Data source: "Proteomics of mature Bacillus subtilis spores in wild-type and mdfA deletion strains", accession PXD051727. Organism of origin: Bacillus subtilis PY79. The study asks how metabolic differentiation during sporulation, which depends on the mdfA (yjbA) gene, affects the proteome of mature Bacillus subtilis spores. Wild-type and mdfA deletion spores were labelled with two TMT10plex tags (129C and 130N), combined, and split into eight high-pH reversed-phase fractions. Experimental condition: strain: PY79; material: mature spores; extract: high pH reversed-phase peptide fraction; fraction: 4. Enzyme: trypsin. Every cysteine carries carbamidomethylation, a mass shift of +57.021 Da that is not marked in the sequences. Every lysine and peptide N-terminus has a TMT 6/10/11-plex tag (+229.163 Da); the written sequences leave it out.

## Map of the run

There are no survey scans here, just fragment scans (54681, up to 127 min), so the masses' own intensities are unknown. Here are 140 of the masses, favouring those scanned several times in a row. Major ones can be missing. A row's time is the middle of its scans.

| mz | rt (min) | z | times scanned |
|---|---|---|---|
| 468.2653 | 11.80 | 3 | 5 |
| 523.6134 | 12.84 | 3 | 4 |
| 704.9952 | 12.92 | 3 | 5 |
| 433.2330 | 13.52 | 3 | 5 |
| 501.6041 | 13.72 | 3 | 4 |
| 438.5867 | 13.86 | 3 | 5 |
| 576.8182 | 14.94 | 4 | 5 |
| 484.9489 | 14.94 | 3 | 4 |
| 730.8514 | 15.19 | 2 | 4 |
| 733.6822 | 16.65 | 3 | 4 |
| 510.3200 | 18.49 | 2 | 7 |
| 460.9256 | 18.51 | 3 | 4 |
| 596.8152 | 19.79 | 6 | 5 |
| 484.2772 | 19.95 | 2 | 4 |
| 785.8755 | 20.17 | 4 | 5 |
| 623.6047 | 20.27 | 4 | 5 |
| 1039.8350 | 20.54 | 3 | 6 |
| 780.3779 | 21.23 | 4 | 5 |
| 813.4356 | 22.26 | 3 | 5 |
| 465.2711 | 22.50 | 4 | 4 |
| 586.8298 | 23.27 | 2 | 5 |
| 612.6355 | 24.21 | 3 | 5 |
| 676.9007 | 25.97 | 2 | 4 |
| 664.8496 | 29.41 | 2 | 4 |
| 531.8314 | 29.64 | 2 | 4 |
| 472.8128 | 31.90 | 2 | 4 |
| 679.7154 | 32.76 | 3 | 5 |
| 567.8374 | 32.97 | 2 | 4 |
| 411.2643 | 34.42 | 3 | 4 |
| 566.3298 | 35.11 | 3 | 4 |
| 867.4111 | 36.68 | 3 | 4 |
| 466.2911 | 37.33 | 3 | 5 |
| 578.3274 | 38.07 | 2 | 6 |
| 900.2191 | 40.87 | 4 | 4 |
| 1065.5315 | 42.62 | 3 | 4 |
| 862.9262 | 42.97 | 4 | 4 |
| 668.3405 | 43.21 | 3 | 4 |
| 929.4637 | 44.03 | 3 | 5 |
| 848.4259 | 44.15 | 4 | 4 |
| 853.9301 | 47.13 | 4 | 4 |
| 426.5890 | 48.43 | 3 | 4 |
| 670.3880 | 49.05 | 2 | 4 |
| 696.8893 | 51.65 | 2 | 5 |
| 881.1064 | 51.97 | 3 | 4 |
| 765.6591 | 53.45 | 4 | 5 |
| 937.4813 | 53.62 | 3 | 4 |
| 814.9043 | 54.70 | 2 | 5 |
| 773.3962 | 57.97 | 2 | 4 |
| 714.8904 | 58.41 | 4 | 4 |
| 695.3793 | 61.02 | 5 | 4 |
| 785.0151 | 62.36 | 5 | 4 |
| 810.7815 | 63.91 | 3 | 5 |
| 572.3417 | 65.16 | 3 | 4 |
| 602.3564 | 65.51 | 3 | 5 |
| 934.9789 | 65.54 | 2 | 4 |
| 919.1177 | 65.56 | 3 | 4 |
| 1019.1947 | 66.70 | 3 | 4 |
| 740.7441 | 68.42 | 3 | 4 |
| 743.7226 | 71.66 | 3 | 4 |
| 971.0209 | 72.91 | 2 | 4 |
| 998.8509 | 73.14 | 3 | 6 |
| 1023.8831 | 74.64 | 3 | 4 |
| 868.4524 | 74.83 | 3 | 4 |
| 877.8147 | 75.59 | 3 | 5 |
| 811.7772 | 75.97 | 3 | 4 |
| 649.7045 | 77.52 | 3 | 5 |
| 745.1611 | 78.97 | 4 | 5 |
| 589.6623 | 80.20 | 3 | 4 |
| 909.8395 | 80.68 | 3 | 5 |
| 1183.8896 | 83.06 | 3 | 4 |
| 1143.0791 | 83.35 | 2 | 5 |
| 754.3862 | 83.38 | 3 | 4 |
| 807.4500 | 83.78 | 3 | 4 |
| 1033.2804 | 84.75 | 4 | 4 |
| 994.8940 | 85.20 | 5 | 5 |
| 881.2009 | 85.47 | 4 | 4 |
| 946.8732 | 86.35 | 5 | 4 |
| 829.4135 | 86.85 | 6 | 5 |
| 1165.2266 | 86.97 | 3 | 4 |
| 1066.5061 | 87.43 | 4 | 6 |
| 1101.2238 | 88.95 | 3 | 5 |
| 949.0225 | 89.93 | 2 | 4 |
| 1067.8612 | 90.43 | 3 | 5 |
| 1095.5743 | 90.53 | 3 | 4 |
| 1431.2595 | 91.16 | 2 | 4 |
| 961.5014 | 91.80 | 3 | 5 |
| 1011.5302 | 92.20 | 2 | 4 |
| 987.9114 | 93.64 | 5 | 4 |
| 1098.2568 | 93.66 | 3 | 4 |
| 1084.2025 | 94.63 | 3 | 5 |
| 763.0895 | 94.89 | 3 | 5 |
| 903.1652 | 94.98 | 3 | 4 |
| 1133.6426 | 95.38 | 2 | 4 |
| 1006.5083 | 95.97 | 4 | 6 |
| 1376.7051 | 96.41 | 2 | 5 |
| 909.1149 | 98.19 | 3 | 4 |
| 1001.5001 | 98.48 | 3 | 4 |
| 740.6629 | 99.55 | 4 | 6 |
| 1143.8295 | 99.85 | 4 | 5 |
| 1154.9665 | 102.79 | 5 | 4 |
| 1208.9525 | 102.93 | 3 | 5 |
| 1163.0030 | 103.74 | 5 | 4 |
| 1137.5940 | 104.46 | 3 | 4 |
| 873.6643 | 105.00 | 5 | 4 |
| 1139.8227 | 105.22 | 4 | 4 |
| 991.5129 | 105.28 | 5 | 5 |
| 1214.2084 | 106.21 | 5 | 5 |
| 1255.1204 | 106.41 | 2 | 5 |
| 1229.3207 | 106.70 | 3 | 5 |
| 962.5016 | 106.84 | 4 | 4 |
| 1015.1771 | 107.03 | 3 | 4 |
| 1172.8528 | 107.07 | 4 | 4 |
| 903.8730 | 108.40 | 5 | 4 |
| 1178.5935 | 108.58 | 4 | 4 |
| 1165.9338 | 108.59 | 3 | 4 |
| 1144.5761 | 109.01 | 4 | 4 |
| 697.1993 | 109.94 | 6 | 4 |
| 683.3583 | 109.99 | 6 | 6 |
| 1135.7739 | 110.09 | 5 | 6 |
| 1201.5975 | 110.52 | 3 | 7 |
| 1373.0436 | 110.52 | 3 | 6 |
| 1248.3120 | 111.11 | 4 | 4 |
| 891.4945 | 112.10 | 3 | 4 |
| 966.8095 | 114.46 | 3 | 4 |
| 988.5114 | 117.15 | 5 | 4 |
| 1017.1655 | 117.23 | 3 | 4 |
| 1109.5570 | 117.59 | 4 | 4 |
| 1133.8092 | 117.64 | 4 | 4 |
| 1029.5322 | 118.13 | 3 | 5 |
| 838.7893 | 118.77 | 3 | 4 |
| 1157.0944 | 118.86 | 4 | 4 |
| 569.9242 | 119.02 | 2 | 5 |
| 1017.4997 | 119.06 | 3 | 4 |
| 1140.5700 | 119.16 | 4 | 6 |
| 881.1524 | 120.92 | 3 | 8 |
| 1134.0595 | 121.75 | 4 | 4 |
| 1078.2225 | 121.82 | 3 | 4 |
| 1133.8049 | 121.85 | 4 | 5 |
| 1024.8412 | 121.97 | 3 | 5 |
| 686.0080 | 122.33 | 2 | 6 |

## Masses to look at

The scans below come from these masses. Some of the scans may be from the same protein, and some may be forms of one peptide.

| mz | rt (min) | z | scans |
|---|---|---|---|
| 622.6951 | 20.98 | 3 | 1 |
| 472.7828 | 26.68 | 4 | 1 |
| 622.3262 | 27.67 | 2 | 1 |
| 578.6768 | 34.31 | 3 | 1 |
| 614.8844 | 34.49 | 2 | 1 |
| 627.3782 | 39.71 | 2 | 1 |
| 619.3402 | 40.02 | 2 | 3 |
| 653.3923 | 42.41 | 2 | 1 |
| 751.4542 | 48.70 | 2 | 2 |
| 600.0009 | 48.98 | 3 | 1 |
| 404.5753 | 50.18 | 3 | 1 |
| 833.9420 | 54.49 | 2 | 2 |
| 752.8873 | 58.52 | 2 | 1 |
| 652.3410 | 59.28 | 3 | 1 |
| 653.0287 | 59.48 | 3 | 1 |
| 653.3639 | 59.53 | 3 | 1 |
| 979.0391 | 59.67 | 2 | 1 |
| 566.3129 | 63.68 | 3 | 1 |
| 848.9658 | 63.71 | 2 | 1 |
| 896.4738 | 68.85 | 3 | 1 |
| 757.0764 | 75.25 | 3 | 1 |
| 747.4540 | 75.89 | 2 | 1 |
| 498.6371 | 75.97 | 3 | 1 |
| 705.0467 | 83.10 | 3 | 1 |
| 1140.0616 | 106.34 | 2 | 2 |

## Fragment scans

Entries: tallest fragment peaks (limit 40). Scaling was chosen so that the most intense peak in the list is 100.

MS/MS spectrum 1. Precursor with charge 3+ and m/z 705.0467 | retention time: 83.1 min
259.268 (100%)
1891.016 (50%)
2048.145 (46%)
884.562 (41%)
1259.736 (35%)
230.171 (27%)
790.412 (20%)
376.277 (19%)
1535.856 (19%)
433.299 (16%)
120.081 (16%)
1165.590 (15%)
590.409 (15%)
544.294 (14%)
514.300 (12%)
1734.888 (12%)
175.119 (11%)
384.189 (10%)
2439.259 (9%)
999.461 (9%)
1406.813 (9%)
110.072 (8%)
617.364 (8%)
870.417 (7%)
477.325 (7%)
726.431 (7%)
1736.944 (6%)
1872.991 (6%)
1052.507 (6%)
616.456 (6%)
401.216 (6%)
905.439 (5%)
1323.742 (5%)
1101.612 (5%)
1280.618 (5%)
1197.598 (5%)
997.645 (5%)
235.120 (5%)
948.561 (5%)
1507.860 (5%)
Match: M(+15.99)KVDLFDFELPER [good]
Source protein: S-adenosylmethionine:tRNA ribosyltransferase-isomerase (queA, O32054)
Identified fragments: 120.08 = imm F, 175.12 = y_1, 230.17 = cleaved tag, 384.19 = y_3-NH3, 401.22 = y_3, 514.30 = y_4, 790.41 = y_6, 884.56 = b_4-CH4SO, 905.44 = y_7, 948.56 = b_4, 997.65 = b_5-CH4SO, 1052.51 = y_8, 1165.59 = y_9, 1259.74 = b_7-CH4SO, 1280.62 = y_10, 1323.74 = b_7, 1406.81 = b_8-CH4SO, 1535.86 = b_9-CH4SO, 1736.94 = y_12

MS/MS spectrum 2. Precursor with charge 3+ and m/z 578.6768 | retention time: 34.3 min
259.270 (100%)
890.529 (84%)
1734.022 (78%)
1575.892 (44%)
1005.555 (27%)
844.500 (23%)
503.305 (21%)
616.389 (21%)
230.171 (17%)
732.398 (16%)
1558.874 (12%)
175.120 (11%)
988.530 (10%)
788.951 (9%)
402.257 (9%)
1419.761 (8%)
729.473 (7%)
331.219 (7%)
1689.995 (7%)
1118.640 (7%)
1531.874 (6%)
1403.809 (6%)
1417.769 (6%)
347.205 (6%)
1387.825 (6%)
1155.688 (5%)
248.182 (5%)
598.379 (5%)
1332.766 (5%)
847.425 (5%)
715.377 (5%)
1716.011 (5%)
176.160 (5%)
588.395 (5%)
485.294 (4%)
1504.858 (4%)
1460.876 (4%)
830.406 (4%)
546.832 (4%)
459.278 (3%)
Match: TATIIDGKETAR [firm]
Source protein: Bifunctional protein FolD (folD, P54382)
Identified fragments: 175.12 = y_1, 230.17 = cleaved tag, 331.22 = b_1, 347.21 = y_3, 402.26 = b_2, 485.29 = b_3-H2O, 503.31 = b_3, 588.40 = a_4, 598.38 = b_4-H2O, 616.39 = b_4, 729.47 = b_5, 844.50 = b_6, 890.53 = y_6, 988.53 = y_7-NH3, 1005.56 = y_7, 1118.64 = y_8, 1332.77 = y_10, 1387.83 = b_9, 1403.81 = y_11, 1734.02 = parent

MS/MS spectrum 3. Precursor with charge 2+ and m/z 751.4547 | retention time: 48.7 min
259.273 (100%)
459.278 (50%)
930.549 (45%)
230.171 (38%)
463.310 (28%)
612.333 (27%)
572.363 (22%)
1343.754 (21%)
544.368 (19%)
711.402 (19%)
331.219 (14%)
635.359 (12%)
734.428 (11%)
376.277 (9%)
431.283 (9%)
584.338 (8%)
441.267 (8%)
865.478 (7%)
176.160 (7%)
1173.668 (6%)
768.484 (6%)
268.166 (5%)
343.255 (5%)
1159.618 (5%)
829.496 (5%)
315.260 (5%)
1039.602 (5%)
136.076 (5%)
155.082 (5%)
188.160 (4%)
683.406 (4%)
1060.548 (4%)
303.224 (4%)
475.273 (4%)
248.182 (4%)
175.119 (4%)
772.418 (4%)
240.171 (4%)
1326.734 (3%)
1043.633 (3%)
Match: TQIPVVGDSK [firm]
Source protein: Acetolactate synthase large subunit (ilvB, P37251)
Identified fragments: 230.17 = cleaved tag, 303.22 = a_1, 331.22 = b_1, 376.28 = y_1, 431.28 = a_2, 441.27 = b_2-H2O, 459.28 = b_2, 463.31 = y_2, 544.37 = a_3, 572.36 = b_3, 635.36 = y_4, 734.43 = y_5, 768.48 = b_5, 930.55 = y_7, 1039.60 = b_8, 1043.63 = y_8

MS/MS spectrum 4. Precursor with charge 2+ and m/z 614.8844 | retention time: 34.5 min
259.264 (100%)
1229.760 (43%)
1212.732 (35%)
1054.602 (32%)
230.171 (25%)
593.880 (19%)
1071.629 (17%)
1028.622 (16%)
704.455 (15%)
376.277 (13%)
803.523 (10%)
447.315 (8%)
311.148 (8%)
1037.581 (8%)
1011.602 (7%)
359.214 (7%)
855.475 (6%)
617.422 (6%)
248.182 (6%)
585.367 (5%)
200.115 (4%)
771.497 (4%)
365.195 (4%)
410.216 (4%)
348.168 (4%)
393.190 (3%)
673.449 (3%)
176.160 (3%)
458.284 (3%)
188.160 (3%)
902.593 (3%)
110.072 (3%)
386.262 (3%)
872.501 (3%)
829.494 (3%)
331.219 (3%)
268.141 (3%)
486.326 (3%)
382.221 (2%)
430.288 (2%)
Match: unknown

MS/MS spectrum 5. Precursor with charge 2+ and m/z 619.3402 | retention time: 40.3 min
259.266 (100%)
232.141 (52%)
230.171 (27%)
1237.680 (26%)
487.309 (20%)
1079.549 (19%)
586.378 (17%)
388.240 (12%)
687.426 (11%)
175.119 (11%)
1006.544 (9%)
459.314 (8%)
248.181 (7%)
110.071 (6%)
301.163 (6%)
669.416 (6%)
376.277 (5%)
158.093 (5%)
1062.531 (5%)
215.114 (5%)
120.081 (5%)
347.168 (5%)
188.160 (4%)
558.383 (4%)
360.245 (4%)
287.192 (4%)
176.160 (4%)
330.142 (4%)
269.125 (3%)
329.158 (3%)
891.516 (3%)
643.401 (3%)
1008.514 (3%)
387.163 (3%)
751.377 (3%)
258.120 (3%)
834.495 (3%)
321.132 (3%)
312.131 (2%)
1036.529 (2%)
Match: GTVVTFGDGR [firm]
Source protein: S-adenosylmethionine:tRNA ribosyltransferase-isomerase (queA, O32054)
Identified fragments: 120.08 = imm F, 158.09 = y_1-NH3, 175.12 = y_1, 215.11 = y_2-NH3, 230.17 = cleaved tag, 232.14 = y_2, 287.19 = b_1, 329.16 = y_3-H2O, 330.14 = y_3-NH3, 347.17 = y_3, 360.25 = a_2, 387.16 = y_4-NH3, 388.24 = b_2, 459.31 = a_3, 487.31 = b_3, 558.38 = a_4, 586.38 = b_4, 669.42 = b_5-H2O, 687.43 = b_5, 751.38 = y_7, 834.50 = b_6, 891.52 = b_7, 1006.54 = b_8, 1237.68 = parent

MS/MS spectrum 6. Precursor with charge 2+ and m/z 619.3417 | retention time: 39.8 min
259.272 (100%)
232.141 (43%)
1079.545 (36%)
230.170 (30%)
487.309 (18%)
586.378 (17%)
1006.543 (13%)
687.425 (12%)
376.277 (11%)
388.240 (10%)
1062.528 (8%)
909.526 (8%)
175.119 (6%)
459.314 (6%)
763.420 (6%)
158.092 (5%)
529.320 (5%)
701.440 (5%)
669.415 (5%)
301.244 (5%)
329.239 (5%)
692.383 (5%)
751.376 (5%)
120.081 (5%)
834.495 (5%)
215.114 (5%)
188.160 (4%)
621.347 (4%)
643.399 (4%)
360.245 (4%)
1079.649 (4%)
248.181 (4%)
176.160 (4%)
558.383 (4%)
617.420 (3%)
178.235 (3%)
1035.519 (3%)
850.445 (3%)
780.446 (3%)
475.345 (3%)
The same precursor as scan 5. Recurring here: scan 5's b_3, b_4, b_5, b_6, b_8, y_1, y_2 and y_7.
Match: GTVVTFGDGR [firm]
Source protein: S-adenosylmethionine:tRNA ribosyltransferase-isomerase (queA, O32054)
Identified fragments: 120.08 = imm F, 158.09 = y_1-NH3, 175.12 = y_1, 215.11 = y_2-NH3, 230.17 = cleaved tag, 232.14 = y_2, 360.25 = a_2, 388.24 = b_2, 459.31 = a_3, 487.31 = b_3, 558.38 = a_4, 586.38 = b_4, 669.42 = b_5-H2O, 687.43 = b_5, 751.38 = y_7, 834.50 = b_6, 850.45 = y_8, 1006.54 = b_8

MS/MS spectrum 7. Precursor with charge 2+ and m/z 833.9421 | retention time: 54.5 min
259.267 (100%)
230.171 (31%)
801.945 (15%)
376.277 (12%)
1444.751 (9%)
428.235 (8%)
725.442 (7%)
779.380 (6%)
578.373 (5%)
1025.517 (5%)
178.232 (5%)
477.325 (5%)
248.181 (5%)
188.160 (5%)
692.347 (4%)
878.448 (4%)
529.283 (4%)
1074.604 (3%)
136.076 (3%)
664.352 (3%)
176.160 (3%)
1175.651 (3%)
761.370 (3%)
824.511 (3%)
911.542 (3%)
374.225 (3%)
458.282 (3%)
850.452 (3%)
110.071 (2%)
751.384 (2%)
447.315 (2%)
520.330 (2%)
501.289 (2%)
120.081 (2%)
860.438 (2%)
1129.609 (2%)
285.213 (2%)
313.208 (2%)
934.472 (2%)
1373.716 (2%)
Match: M(+15.99)DTYSVFTTK [firm]
Source protein: Chemotaxis protein methyltransferase (cheR, P31105)
Identified fragments: 120.08 = imm F, 136.08 = imm Y, 230.17 = cleaved tag, 376.28 = y_1, 428.24 = b_2-CH4SO, 477.33 = y_2, 529.28 = b_3-CH4SO, 578.37 = y_3, 692.35 = b_4-CH4SO, 725.44 = y_4, 779.38 = b_5-CH4SO, 801.95 = parent-CH4SO 2+, 824.51 = y_5, 878.45 = b_6-CH4SO, 911.54 = y_6, 1025.52 = b_7-CH4SO, 1074.60 = y_7, 1175.65 = y_8

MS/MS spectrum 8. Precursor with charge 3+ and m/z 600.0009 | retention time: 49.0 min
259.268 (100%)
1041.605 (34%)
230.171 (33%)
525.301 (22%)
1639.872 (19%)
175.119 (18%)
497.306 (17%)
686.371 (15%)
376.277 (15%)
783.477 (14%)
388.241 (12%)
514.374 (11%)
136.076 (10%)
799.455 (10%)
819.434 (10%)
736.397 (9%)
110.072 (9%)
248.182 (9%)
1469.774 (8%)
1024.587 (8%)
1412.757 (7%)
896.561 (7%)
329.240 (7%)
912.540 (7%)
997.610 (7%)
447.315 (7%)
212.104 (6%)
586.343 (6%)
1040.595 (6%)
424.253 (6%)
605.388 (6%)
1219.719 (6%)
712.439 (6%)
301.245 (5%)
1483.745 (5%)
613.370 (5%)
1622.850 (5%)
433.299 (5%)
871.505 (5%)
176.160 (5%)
Match: VEQFKEFQER [fair]
Source protein: Ribonuclease 3 (rnc, P51833), if the peptide is right
Identified fragments: 175.12 = y_1, 230.17 = cleaved tag, 301.25 = a_1, 329.24 = b_1, 586.34 = b_3, 1219.72 = b_6, 1469.77 = y_9
Looks chimeric with: VNQDLIIR (2+, m/z 600.37): 514.37 = y_4, 686.37 = b_4, 799.46 = b_5, 871.51 = y_7, 912.54 = b_6

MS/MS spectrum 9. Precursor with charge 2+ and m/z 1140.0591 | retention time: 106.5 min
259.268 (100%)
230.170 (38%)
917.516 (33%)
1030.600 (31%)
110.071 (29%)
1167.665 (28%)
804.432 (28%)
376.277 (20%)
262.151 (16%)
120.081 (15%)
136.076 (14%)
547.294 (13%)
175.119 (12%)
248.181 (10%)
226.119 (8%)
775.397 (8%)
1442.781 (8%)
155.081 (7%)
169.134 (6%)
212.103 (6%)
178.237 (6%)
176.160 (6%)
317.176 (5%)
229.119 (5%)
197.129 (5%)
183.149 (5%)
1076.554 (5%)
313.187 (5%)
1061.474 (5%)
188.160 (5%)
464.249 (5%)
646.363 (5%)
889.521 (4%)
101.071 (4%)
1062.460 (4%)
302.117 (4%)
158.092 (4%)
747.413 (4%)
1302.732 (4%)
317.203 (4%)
Match: no reliable match

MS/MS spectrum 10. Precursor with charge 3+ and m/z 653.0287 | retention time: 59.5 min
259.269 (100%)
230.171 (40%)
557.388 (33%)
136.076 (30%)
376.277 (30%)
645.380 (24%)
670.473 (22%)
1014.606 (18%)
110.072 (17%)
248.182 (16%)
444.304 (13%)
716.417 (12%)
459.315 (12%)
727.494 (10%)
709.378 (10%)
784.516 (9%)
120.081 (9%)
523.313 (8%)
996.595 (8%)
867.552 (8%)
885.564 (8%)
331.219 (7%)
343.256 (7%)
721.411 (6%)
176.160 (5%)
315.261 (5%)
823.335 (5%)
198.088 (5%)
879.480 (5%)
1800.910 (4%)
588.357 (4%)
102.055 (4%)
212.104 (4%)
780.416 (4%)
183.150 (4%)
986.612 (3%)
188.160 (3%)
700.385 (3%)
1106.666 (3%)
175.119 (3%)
Match: TILIGGTEYAGEM(+15.99)K [firm]
Source protein: Phosphoenolpyruvate carboxykinase (ATP) (pckA, P54418)
Identified fragments: 102.06 = imm E, 136.08 = imm Y, 230.17 = cleaved tag, 331.22 = b_1, 376.28 = y_1, 444.30 = b_2, 459.32 = y_2-CH4SO, 523.31 = y_2, 557.39 = b_3, 588.36 = y_3-CH4SO, 645.38 = y_4-CH4SO, 670.47 = b_4, 709.38 = y_4, 716.42 = y_5-CH4SO, 727.49 = b_5, 780.42 = y_5, 784.52 = b_6, 867.55 = b_7-H2O, 879.48 = y_6-CH4SO, 885.56 = b_7, 986.61 = a_8, 996.60 = b_8-H2O, 1014.61 = b_8

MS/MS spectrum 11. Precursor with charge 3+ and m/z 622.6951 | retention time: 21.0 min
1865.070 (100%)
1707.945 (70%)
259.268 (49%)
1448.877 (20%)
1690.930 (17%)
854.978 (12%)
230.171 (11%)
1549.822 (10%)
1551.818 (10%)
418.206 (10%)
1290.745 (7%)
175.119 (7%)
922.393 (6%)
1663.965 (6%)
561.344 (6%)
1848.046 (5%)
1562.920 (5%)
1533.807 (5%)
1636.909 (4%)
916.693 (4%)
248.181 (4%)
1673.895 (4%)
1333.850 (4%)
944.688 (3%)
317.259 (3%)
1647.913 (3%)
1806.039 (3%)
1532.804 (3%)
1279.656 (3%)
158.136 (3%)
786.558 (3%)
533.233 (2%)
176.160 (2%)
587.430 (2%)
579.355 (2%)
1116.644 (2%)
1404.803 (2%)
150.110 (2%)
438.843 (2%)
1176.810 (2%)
Match: KKPYEDNER [firm]
Source protein: Ribonuclease 3 (rnc, P51833)
Identified fragments: 175.12 = y_1, 230.17 = cleaved tag, 418.21 = y_3, 533.23 = y_4, 587.43 = b_1, 916.69 = a_2, 922.39 = y_7, 944.69 = b_2, 1279.66 = y_8, 1333.85 = b_5, 1448.88 = b_6, 1562.92 = b_7

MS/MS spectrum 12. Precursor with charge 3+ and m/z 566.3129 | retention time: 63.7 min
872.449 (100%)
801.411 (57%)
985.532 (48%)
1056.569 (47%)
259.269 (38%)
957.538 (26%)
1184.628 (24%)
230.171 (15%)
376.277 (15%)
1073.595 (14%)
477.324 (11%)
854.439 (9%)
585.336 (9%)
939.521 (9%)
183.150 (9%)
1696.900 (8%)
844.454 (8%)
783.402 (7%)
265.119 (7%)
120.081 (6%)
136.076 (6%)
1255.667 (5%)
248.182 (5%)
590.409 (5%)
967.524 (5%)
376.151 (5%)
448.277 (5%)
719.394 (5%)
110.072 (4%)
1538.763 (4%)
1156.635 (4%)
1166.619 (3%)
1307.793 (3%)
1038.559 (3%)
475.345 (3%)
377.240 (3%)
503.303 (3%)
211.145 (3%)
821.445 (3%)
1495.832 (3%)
Match: FAHTDAIAQAGGPLV [firm]
Source protein: Phosphoenolpyruvate carboxykinase (ATP) (pckA, P54418)
Identified fragments: 110.07 = imm H, 120.08 = imm F, 183.15 = PL-CO internal, 211.15 = PL internal, 230.17 = cleaved tag, 377.24 = b_1, 448.28 = b_2, 585.34 = b_3, 783.40 = b_5-H2O, 801.41 = b_5, 844.45 = a_6, 854.44 = b_6-H2O, 872.45 = b_6, 957.54 = a_7, 967.52 = b_7-H2O, 985.53 = b_7, 1038.56 = b_8-H2O, 1056.57 = b_8, 1156.64 = a_9, 1166.62 = b_9-H2O, 1184.63 = b_9, 1255.67 = b_10

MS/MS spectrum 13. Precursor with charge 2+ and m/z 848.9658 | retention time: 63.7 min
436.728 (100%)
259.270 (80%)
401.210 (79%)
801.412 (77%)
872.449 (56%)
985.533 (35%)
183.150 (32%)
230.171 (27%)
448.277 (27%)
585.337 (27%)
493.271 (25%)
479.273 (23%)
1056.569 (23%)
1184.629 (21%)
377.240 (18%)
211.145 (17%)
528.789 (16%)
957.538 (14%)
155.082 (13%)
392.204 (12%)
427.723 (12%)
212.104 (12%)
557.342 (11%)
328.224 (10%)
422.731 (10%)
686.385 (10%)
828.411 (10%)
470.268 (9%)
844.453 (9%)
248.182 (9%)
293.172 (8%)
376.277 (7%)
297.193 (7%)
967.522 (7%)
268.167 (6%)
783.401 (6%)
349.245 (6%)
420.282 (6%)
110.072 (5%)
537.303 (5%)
The same neutral mass as scan 12, in a different charge state and at about the same time. Shared peaks include that scan's b_1, b_2, b_3, b_5, b_6, b_7, b_8 and b_9.
Match: FAHTDAIAQAGGPLV [firm]
Source protein: Phosphoenolpyruvate carboxykinase (ATP) (pckA, P54418)
Identified fragments: 110.07 = imm H, 155.08 = GP internal, 183.15 = PL-CO internal, 211.15 = PL internal, 212.10 = GGP internal, 230.17 = cleaved tag, 268.17 = GPL internal, 328.22 = y_3, 349.25 = a_1, 377.24 = b_1, 420.28 = a_2, 448.28 = b_2, 493.27 = b_7 2+, 528.79 = b_8 2+, 557.34 = a_3, 585.34 = b_3, 686.39 = b_4, 783.40 = b_5-H2O, 801.41 = b_5, 844.45 = a_6, 872.45 = b_6, 957.54 = a_7, 967.52 = b_7-H2O, 985.53 = b_7, 1056.57 = b_8, 1184.63 = b_9

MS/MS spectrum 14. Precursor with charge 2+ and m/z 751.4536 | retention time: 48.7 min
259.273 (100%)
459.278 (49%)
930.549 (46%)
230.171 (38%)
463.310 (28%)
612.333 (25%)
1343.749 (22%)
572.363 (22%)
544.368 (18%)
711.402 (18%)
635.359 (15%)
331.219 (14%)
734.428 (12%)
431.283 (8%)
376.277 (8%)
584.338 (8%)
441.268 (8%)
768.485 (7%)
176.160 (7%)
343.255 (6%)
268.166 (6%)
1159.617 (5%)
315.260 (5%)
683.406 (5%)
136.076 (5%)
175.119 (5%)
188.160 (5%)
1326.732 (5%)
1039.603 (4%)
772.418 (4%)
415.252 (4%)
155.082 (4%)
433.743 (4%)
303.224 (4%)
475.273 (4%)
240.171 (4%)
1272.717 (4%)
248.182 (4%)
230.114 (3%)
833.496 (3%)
The same precursor as scan 3 and at about the same time. The peaks in common include that scan's b_3, b_5, b_8, y_1, y_2, y_4, y_5 and y_7.
Match: TQIPVVGDSK [firm]
Source protein: Acetolactate synthase large subunit (ilvB, P37251)
Identified fragments: 230.17 = cleaved tag, 303.22 = a_1, 331.22 = b_1, 376.28 = y_1, 431.28 = a_2, 441.27 = b_2-H2O, 459.28 = b_2, 463.31 = y_2, 544.37 = a_3, 572.36 = b_3, 635.36 = y_4, 734.43 = y_5, 768.49 = b_5, 833.50 = y_6, 930.55 = y_7, 1039.60 = b_8

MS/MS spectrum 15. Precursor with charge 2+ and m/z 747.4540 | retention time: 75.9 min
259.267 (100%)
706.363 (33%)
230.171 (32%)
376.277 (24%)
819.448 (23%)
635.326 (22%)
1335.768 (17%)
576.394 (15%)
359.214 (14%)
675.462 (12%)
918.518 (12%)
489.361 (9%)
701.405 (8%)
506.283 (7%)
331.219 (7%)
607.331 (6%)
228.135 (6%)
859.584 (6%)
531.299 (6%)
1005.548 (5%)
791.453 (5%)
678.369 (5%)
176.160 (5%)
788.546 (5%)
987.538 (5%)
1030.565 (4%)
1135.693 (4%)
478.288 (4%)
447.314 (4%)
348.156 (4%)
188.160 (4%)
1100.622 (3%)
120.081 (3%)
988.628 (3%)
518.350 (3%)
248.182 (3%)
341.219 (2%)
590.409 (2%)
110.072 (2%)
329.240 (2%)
Match: EFEAIVSLK [firm]
Source protein: Ribonuclease 3 (rnc, P51833)
Identified fragments: 120.08 = imm F, 230.17 = cleaved tag, 331.22 = a_1, 348.16 = FEA internal, 359.21 = b_1, 376.28 = y_1, 478.29 = a_2, 489.36 = y_2, 506.28 = b_2, 576.39 = y_3, 607.33 = a_3, 635.33 = b_3, 675.46 = y_4, 678.37 = a_4, 706.36 = b_4, 788.55 = y_5, 791.45 = a_5, 819.45 = b_5, 859.58 = y_6, 918.52 = b_6, 987.54 = b_7-H2O, 988.63 = y_7, 1005.55 = b_7, 1100.62 = b_8-H2O, 1135.69 = y_8

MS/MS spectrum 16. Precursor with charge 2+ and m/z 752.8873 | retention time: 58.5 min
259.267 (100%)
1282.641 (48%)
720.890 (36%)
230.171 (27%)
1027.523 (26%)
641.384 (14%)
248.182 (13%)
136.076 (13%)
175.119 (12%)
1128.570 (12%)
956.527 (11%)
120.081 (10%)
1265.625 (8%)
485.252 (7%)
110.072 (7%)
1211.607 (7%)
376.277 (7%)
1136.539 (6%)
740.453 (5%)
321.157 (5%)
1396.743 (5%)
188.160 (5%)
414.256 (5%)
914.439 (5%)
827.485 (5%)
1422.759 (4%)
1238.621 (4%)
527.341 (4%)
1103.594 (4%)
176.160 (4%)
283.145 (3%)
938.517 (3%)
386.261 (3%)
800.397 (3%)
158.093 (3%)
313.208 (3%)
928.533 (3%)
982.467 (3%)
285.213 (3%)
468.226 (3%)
Match: M(+15.99)TINVSEFYR [firm]
Source protein: Chemotaxis protein methyltransferase (cheR, P31105)
Identified fragments: 120.08 = imm F, 136.08 = imm Y, 158.09 = y_1-NH3, 175.12 = y_1, 230.17 = cleaved tag, 321.16 = y_2-NH3, 414.26 = b_2-CH4SO, 468.23 = y_3-NH3, 485.25 = y_3, 527.34 = b_3-CH4SO, 641.38 = b_4-CH4SO, 720.89 = parent-CH4SO 2+, 740.45 = b_5-CH4SO, 800.40 = y_6, 827.49 = b_6-CH4SO, 914.44 = y_7, 956.53 = b_7-CH4SO, 1027.52 = y_8, 1103.59 = b_8-CH4SO, 1128.57 = y_9

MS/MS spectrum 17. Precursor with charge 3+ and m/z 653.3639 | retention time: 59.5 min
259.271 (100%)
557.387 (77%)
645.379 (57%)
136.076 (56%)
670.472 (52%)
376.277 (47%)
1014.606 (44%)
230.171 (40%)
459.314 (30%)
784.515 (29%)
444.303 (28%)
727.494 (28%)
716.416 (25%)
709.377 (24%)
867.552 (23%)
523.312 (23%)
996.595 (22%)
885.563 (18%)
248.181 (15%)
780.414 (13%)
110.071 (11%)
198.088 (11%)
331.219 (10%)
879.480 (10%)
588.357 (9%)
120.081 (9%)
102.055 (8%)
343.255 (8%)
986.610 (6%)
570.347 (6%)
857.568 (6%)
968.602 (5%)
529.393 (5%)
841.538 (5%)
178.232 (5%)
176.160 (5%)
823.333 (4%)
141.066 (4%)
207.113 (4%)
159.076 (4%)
Match: TILIGGTEYAGEM(+15.99)K as its M+1 isotope [firm]
Source protein: Phosphoenolpyruvate carboxykinase (ATP) (pckA, P54418)
Identified fragments: 102.06 = imm E, 136.08 = imm Y, 141.07 = GT-H2O internal, 159.08 = GT internal, 230.17 = cleaved tag, 331.22 = b_1, 376.28 = y_1, 444.30 = b_2, 459.31 = y_2-CH4SO, 523.31 = y_2, 529.39 = a_3, 557.39 = b_3, 588.36 = y_3-CH4SO, 645.38 = y_4-CH4SO, 670.47 = b_4, 709.38 = y_4, 716.42 = y_5-CH4SO, 727.49 = b_5, 780.41 = y_5, 784.52 = b_6, 857.57 = a_7, 867.55 = b_7-H2O, 879.48 = y_6-CH4SO, 885.56 = b_7, 986.61 = a_8, 996.60 = b_8-H2O, 1014.61 = b_8

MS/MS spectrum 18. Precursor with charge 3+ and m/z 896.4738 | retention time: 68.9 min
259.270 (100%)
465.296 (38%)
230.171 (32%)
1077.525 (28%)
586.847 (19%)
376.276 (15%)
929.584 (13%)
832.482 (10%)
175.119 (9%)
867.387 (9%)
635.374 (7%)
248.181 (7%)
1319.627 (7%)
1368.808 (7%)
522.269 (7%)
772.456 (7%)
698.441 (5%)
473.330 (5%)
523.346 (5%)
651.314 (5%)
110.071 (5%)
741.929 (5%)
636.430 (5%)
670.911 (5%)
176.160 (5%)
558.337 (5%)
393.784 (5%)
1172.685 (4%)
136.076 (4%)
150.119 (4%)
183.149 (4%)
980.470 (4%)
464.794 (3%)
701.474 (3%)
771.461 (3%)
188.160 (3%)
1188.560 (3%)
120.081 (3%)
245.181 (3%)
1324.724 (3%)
Match: NKIDWGPVNQPISEEAFER [firm]
Source protein: Phosphoenolpyruvate carboxykinase (ATP) (pckA, P54418)
Identified fragments: 120.08 = imm F, 175.12 = y_1, 230.17 = cleaved tag, 465.30 = b_4 2+, 522.27 = y_4, 558.34 = b_5 2+, 586.85 = b_6 2+, 635.37 = b_7 2+, 651.31 = y_5, 701.47 = b_2, 741.93 = b_9 2+, 772.46 = KIDW internal, 867.39 = y_7, 929.58 = b_4, 980.47 = y_8, 1077.53 = y_9, 1172.69 = b_6, 1188.56 = y_10-NH3, 1319.63 = y_11, 1368.81 = b_8

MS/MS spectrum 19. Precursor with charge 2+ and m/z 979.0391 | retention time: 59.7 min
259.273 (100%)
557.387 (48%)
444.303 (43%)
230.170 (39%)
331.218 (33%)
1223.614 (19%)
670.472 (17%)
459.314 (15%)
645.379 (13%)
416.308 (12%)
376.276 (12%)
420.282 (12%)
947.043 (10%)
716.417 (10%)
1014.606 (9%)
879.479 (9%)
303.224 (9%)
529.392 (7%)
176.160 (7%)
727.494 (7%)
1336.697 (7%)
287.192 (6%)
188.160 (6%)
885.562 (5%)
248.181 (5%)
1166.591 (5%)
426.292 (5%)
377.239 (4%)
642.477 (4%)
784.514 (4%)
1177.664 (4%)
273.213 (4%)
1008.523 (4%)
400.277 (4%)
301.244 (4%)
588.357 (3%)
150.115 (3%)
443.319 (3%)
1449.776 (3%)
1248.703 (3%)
Same neutral mass as scan 10, at another charge and at about the same time. The peaks in common include that scan's b_2, b_3, b_4, b_5, b_6, b_7, b_8 and y_1.
Match: TILIGGTEYAGEM(+15.99)K [firm]
Source protein: Phosphoenolpyruvate carboxykinase (ATP) (pckA, P54418)
Identified fragments: 230.17 = cleaved tag, 303.22 = a_1, 331.22 = b_1, 376.28 = y_1, 416.31 = a_2, 426.29 = b_2-H2O, 444.30 = b_2, 459.31 = y_2-CH4SO, 529.39 = a_3, 557.39 = b_3, 588.36 = y_3-CH4SO, 642.48 = a_4, 645.38 = y_4-CH4SO, 670.47 = b_4, 716.42 = y_5-CH4SO, 727.49 = b_5, 784.51 = b_6, 879.48 = y_6-CH4SO, 885.56 = b_7, 947.04 = parent-CH4SO 2+, 1008.52 = y_7-CH4SO, 1014.61 = b_8, 1166.59 = y_9-CH4SO, 1177.66 = b_9, 1223.61 = y_10-CH4SO, 1248.70 = b_10, 1336.70 = y_11-CH4SO, 1449.78 = y_12-CH4SO

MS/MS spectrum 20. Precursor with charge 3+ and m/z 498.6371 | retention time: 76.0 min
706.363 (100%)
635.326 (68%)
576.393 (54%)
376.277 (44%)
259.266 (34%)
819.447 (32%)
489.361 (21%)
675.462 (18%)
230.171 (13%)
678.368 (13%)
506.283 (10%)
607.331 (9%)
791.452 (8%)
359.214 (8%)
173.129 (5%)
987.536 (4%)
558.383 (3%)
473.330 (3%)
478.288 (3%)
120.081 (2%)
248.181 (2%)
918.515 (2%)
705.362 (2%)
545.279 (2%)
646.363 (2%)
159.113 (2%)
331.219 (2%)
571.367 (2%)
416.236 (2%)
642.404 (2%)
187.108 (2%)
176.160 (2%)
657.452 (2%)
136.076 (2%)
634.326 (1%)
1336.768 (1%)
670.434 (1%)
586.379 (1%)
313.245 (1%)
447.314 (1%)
The same neutral mass as scan 15, at another charge and at about the same time. Shared peaks include scan 15's b_3, b_4, b_5, b_6, y_1, y_2, y_3 and y_4.
Match: EFEAIVSLK [firm]
Source protein: Ribonuclease 3 (rnc, P51833)
Identified fragments: 120.08 = imm F, 159.11 = VS-CO internal, 187.11 = VS internal, 230.17 = cleaved tag, 331.22 = a_1, 359.21 = b_1, 376.28 = y_1, 478.29 = a_2, 489.36 = y_2, 506.28 = b_2, 558.38 = y_3-H2O, 576.39 = y_3, 607.33 = a_3, 635.33 = b_3, 657.45 = y_4-H2O, 675.46 = y_4, 678.37 = a_4, 706.36 = b_4, 791.45 = a_5, 819.45 = b_5, 918.52 = b_6, 987.54 = b_7-H2O

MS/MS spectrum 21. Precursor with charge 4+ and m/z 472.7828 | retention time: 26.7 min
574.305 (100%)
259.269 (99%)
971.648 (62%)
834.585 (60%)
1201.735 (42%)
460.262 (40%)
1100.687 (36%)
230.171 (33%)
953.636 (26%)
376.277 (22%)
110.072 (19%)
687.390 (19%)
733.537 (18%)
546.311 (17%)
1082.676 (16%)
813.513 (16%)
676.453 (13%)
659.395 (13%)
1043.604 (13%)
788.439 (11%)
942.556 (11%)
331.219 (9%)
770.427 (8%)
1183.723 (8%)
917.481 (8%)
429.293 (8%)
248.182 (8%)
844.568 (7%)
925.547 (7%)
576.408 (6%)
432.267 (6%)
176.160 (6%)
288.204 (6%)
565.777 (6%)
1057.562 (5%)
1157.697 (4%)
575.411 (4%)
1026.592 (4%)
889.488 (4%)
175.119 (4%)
Match: TENITEHTKK [firm]
Source protein: Bifunctional protein FolD (folD, P54382)
Identified fragments: 110.07 = imm H, 230.17 = cleaved tag, 331.22 = b_1, 376.28 = y_1, 432.27 = a_2, 460.26 = b_2, 546.31 = a_3, 574.31 = b_3, 659.40 = a_4, 687.39 = b_4, 733.54 = y_2, 770.43 = b_5-H2O, 788.44 = b_5, 834.59 = y_3, 889.49 = a_6, 917.48 = b_6, 953.64 = y_4-H2O, 971.65 = y_4, 1082.68 = y_5-H2O, 1100.69 = y_5, 1183.72 = y_6-H2O, 1201.74 = y_6

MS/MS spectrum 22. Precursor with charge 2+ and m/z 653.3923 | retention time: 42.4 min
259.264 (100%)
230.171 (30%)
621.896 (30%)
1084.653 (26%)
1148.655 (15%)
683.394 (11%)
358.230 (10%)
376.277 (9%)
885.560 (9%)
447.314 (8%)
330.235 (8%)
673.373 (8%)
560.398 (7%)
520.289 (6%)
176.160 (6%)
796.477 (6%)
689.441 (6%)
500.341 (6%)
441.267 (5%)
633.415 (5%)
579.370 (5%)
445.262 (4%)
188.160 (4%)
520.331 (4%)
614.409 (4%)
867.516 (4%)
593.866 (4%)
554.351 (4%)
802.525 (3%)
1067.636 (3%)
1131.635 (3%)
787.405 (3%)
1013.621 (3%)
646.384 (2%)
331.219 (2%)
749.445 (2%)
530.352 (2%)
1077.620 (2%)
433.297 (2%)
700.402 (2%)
Match: TNIDLSGK [good]
Source protein: Bifunctional protein FolD (folD, P54382)
Identified fragments: 230.17 = cleaved tag, 331.22 = b_1, 376.28 = y_1, 433.30 = y_2, 445.26 = b_2, 520.33 = y_3, 530.35 = a_3, 633.42 = y_4, 673.37 = b_4

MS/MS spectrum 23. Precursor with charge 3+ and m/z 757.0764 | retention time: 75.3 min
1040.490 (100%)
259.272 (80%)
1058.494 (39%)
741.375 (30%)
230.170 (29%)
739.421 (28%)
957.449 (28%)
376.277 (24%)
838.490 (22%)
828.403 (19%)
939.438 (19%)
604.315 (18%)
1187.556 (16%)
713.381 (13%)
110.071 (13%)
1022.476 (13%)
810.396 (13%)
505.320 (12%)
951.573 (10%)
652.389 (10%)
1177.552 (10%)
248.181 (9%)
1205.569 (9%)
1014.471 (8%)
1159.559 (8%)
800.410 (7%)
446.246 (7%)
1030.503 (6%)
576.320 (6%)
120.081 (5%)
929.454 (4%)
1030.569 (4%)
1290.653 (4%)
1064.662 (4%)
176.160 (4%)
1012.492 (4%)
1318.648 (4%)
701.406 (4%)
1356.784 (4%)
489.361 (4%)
Match: TDGTHSETFIIVSFEK [firm]
Source protein: Phosphoenolpyruvate carboxykinase (ATP) (pckA, P54418)
Identified fragments: 110.07 = imm H, 120.08 = imm F, 230.17 = cleaved tag, 376.28 = y_1, 446.25 = b_2, 505.32 = y_2, 576.32 = a_4, 604.32 = b_4, 652.39 = y_3, 713.38 = a_5, 739.42 = y_4, 741.38 = b_5, 800.41 = b_13-H2O 2+, 810.40 = b_6-H2O, 828.40 = b_6, 838.49 = y_5, 929.45 = a_7, 939.44 = b_7-H2O, 951.57 = y_6, 957.45 = b_7, 1030.50 = a_8, 1040.49 = b_8-H2O, 1058.49 = b_8, 1064.66 = y_7, 1187.56 = b_9-H2O, 1205.57 = b_9, 1290.65 = a_10, 1318.65 = b_10

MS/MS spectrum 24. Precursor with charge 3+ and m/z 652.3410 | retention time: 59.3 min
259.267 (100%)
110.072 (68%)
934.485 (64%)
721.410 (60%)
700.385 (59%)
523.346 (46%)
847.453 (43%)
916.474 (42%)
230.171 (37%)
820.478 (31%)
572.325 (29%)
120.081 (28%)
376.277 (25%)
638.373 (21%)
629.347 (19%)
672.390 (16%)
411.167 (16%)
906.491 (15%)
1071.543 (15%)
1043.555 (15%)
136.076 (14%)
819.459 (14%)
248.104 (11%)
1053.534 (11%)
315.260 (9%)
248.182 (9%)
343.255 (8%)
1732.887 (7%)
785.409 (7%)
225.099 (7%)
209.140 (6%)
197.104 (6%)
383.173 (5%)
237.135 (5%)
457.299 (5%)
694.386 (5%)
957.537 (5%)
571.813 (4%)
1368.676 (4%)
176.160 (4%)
Match: INDGAFSHVM(+15.99)DFK [firm]
Source protein: Ribonuclease 3 (rnc, P51833)
Identified fragments: 110.07 = imm H, 120.08 = imm F, 197.10 = SH-CO internal, 209.14 = HV-CO internal, 225.10 = SH internal, 230.17 = cleaved tag, 237.14 = HV internal, 315.26 = a_1, 343.26 = b_1, 376.28 = y_1, 457.30 = b_2, 523.35 = y_2, 572.33 = b_3, 629.35 = b_4, 638.37 = y_3, 672.39 = a_5, 700.39 = b_5, 721.41 = y_4-CH4SO, 785.41 = y_4, 819.46 = a_6, 820.48 = y_5-CH4SO, 847.45 = b_6, 906.49 = a_7, 916.47 = b_7-H2O, 934.49 = b_7, 957.54 = y_6-CH4SO, 1043.56 = a_8, 1053.53 = b_8-H2O, 1071.54 = b_8, 1368.68 = b_11-CH4SO

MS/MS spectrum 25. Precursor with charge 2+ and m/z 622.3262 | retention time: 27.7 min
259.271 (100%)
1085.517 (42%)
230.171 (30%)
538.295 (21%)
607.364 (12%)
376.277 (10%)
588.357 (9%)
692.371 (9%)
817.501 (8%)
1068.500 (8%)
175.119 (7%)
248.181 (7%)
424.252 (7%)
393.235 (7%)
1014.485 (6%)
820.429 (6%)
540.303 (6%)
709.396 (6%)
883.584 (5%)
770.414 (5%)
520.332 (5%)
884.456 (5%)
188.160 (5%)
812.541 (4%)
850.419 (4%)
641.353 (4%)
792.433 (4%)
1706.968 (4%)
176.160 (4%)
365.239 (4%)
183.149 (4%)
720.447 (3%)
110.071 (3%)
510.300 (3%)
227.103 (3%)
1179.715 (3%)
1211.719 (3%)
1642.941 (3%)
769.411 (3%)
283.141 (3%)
Match: YFTQNANR as its M+1 isotope [fair]
Source protein: Chemotaxis protein methyltransferase (cheR, P31105), if the peptide is right
Identified fragments: 175.12 = y_1, 230.17 = cleaved tag, 365.24 = a_1, 393.24 = b_1, 540.30 = b_2, 641.35 = b_3, 769.41 = b_4, 770.41 = b_4 iso1, 850.42 = y_7

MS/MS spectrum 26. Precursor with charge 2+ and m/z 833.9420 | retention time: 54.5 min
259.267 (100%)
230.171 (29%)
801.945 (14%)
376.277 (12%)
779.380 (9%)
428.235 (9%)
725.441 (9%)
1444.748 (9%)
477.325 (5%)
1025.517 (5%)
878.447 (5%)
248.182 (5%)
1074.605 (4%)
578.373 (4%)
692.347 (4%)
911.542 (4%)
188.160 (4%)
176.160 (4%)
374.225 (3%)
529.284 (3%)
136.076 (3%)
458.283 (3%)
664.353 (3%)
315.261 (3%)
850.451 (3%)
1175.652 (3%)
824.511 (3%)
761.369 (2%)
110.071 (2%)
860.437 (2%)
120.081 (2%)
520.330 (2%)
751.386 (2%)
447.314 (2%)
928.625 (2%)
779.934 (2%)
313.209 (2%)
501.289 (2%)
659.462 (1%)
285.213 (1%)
The same precursor as scan 7 and at about the same time. Recurring here: that scan's y_1, y_2, y_3, y_4, y_5, y_6, y_7 and y_8.
Match: M(+15.99)DTYSVFTTK [firm]
Source protein: Chemotaxis protein methyltransferase (cheR, P31105)
Identified fragments: 120.08 = imm F, 136.08 = imm Y, 230.17 = cleaved tag, 376.28 = y_1, 428.24 = b_2-CH4SO, 477.33 = y_2, 529.28 = b_3-CH4SO, 578.37 = y_3, 692.35 = b_4-CH4SO, 725.44 = y_4, 779.38 = b_5-CH4SO, 801.95 = parent-CH4SO 2+, 824.51 = y_5, 878.45 = b_6-CH4SO, 911.54 = y_6, 1025.52 = b_7-CH4SO, 1074.61 = y_7, 1175.65 = y_8

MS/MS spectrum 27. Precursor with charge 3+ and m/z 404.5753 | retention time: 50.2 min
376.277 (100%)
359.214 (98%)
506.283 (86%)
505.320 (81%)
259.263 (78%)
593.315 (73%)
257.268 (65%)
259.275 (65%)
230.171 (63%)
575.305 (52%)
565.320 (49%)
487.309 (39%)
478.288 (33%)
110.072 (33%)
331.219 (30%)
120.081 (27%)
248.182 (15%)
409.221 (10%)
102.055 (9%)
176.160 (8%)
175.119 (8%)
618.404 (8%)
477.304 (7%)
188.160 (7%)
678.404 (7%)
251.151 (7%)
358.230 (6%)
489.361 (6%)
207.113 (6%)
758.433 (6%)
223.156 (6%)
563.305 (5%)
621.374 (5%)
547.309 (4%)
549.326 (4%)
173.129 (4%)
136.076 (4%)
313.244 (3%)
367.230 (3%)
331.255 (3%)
Match: TFTAGEK [speculative]
Source protein: Trifunctional nucleotide phosphoesterase protein YfkN (yfkN, O34313), if the peptide is right
Identified fragments: 102.06 = imm E, 120.08 = imm F, 230.17 = cleaved tag, 331.22 = b_1, 376.28 = y_1, 478.29 = b_2, 487.31 = y_2-H2O, 505.32 = y_2

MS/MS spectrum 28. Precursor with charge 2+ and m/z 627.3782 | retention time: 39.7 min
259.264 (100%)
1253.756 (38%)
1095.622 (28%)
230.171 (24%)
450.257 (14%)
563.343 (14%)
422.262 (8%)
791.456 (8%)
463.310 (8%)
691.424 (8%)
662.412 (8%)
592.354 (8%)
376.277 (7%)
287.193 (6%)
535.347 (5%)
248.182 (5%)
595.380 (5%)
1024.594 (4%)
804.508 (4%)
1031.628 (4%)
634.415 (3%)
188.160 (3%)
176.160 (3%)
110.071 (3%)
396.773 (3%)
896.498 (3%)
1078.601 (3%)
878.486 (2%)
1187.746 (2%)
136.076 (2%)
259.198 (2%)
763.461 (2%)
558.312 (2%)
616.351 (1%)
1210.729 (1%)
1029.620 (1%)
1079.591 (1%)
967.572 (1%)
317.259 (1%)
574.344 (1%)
Match: GYIVESK [firm]
Source protein: Transcriptional regulator CtsR (ctsR, P37568)
Identified fragments: 136.08 = imm Y, 230.17 = cleaved tag, 259.20 = a_1, 287.19 = b_1, 376.28 = y_1, 422.26 = a_2, 450.26 = b_2, 463.31 = y_2, 535.35 = a_3, 563.34 = b_3, 574.34 = y_3-H2O, 592.35 = y_3, 634.42 = a_4, 662.41 = b_4, 691.42 = y_4, 763.46 = a_5, 791.46 = b_5, 804.51 = y_5, 878.49 = b_6, 967.57 = y_6, 1253.76 = parent

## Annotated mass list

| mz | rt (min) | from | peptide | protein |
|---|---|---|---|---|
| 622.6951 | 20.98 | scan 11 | KKPYEDNER | rnc |
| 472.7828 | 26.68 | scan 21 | TENITEHTKK | folD |
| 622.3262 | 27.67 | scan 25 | YFTQNANR as its M+1 isotope (uncertain) | cheR, if the peptide is right |
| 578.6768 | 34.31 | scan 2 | TATIIDGKETAR | folD |
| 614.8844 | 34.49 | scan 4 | unknown | - |
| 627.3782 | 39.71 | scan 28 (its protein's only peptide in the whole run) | GYIVESK | ctsR (rests on one peptide) |
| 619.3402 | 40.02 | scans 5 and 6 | GTVVTFGDGR | queA |
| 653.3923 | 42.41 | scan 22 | TNIDLSGK | folD |
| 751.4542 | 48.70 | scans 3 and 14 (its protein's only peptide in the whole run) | TQIPVVGDSK | ilvB (rests on one peptide) |
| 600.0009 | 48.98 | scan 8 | VEQFKEFQER (uncertain) | rnc, if the peptide is right |
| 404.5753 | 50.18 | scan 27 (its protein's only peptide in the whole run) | TFTAGEK (only a guess) | yfkN, if the peptide is right (rests on one peptide) |
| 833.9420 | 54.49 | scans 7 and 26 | M(+15.99)DTYSVFTTK | cheR |
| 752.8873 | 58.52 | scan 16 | M(+15.99)TINVSEFYR | cheR |
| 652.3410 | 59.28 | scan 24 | INDGAFSHVM(+15.99)DFK | rnc |
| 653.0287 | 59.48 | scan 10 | TILIGGTEYAGEM(+15.99)K | pckA |
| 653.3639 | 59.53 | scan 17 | TILIGGTEYAGEM(+15.99)K as its M+1 isotope | pckA |
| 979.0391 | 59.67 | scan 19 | TILIGGTEYAGEM(+15.99)K | pckA |
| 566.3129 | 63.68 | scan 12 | FAHTDAIAQAGGPLV | pckA |
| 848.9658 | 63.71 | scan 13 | FAHTDAIAQAGGPLV | pckA |
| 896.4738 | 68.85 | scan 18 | NKIDWGPVNQPISEEAFER | pckA |
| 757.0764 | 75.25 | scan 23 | TDGTHSETFIIVSFEK | pckA |
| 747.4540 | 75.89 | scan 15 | EFEAIVSLK | rnc |
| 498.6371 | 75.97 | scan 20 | EFEAIVSLK | rnc |
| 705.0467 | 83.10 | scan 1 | M(+15.99)KVDLFDFELPER | queA |
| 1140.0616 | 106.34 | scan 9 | unknown | - |

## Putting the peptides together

- Scans 1, 5 and 6: 2 peptides of S-adenosylmethionine:tRNA ribosyltransferase-isomerase (queA, O32054). These scans cover residues 1-13 and 105-114 of its 342 residues.
- Scans 2, 21 and 22: 3 peptides of Bifunctional protein FolD (folD, P54382). These scans cover residues 2-13, 152-159 and 192-201 of its 283 residues.
- Scans 7, 16 and 26: 2 peptides of Chemotaxis protein methyltransferase (cheR, P31105). These scans cover residues 1-10 and 64-73 of its 256 residues. Scan 25 may belong here too.
- Scans 10, 12, 13, 17, 18, 19 and 23: 4 peptides of Phosphoenolpyruvate carboxykinase (ATP) (pckA, P54418). These scans cover residues 71-89, 167-182, 184-197 and 513-527 of its 527 residues.
- Scans 11, 15, 20 and 24: 3 peptides of Ribonuclease 3 (rnc, P51833). These scans cover residues 52-60, 165-177 and 207-215 of its 249 residues. Scan 8 may belong here too.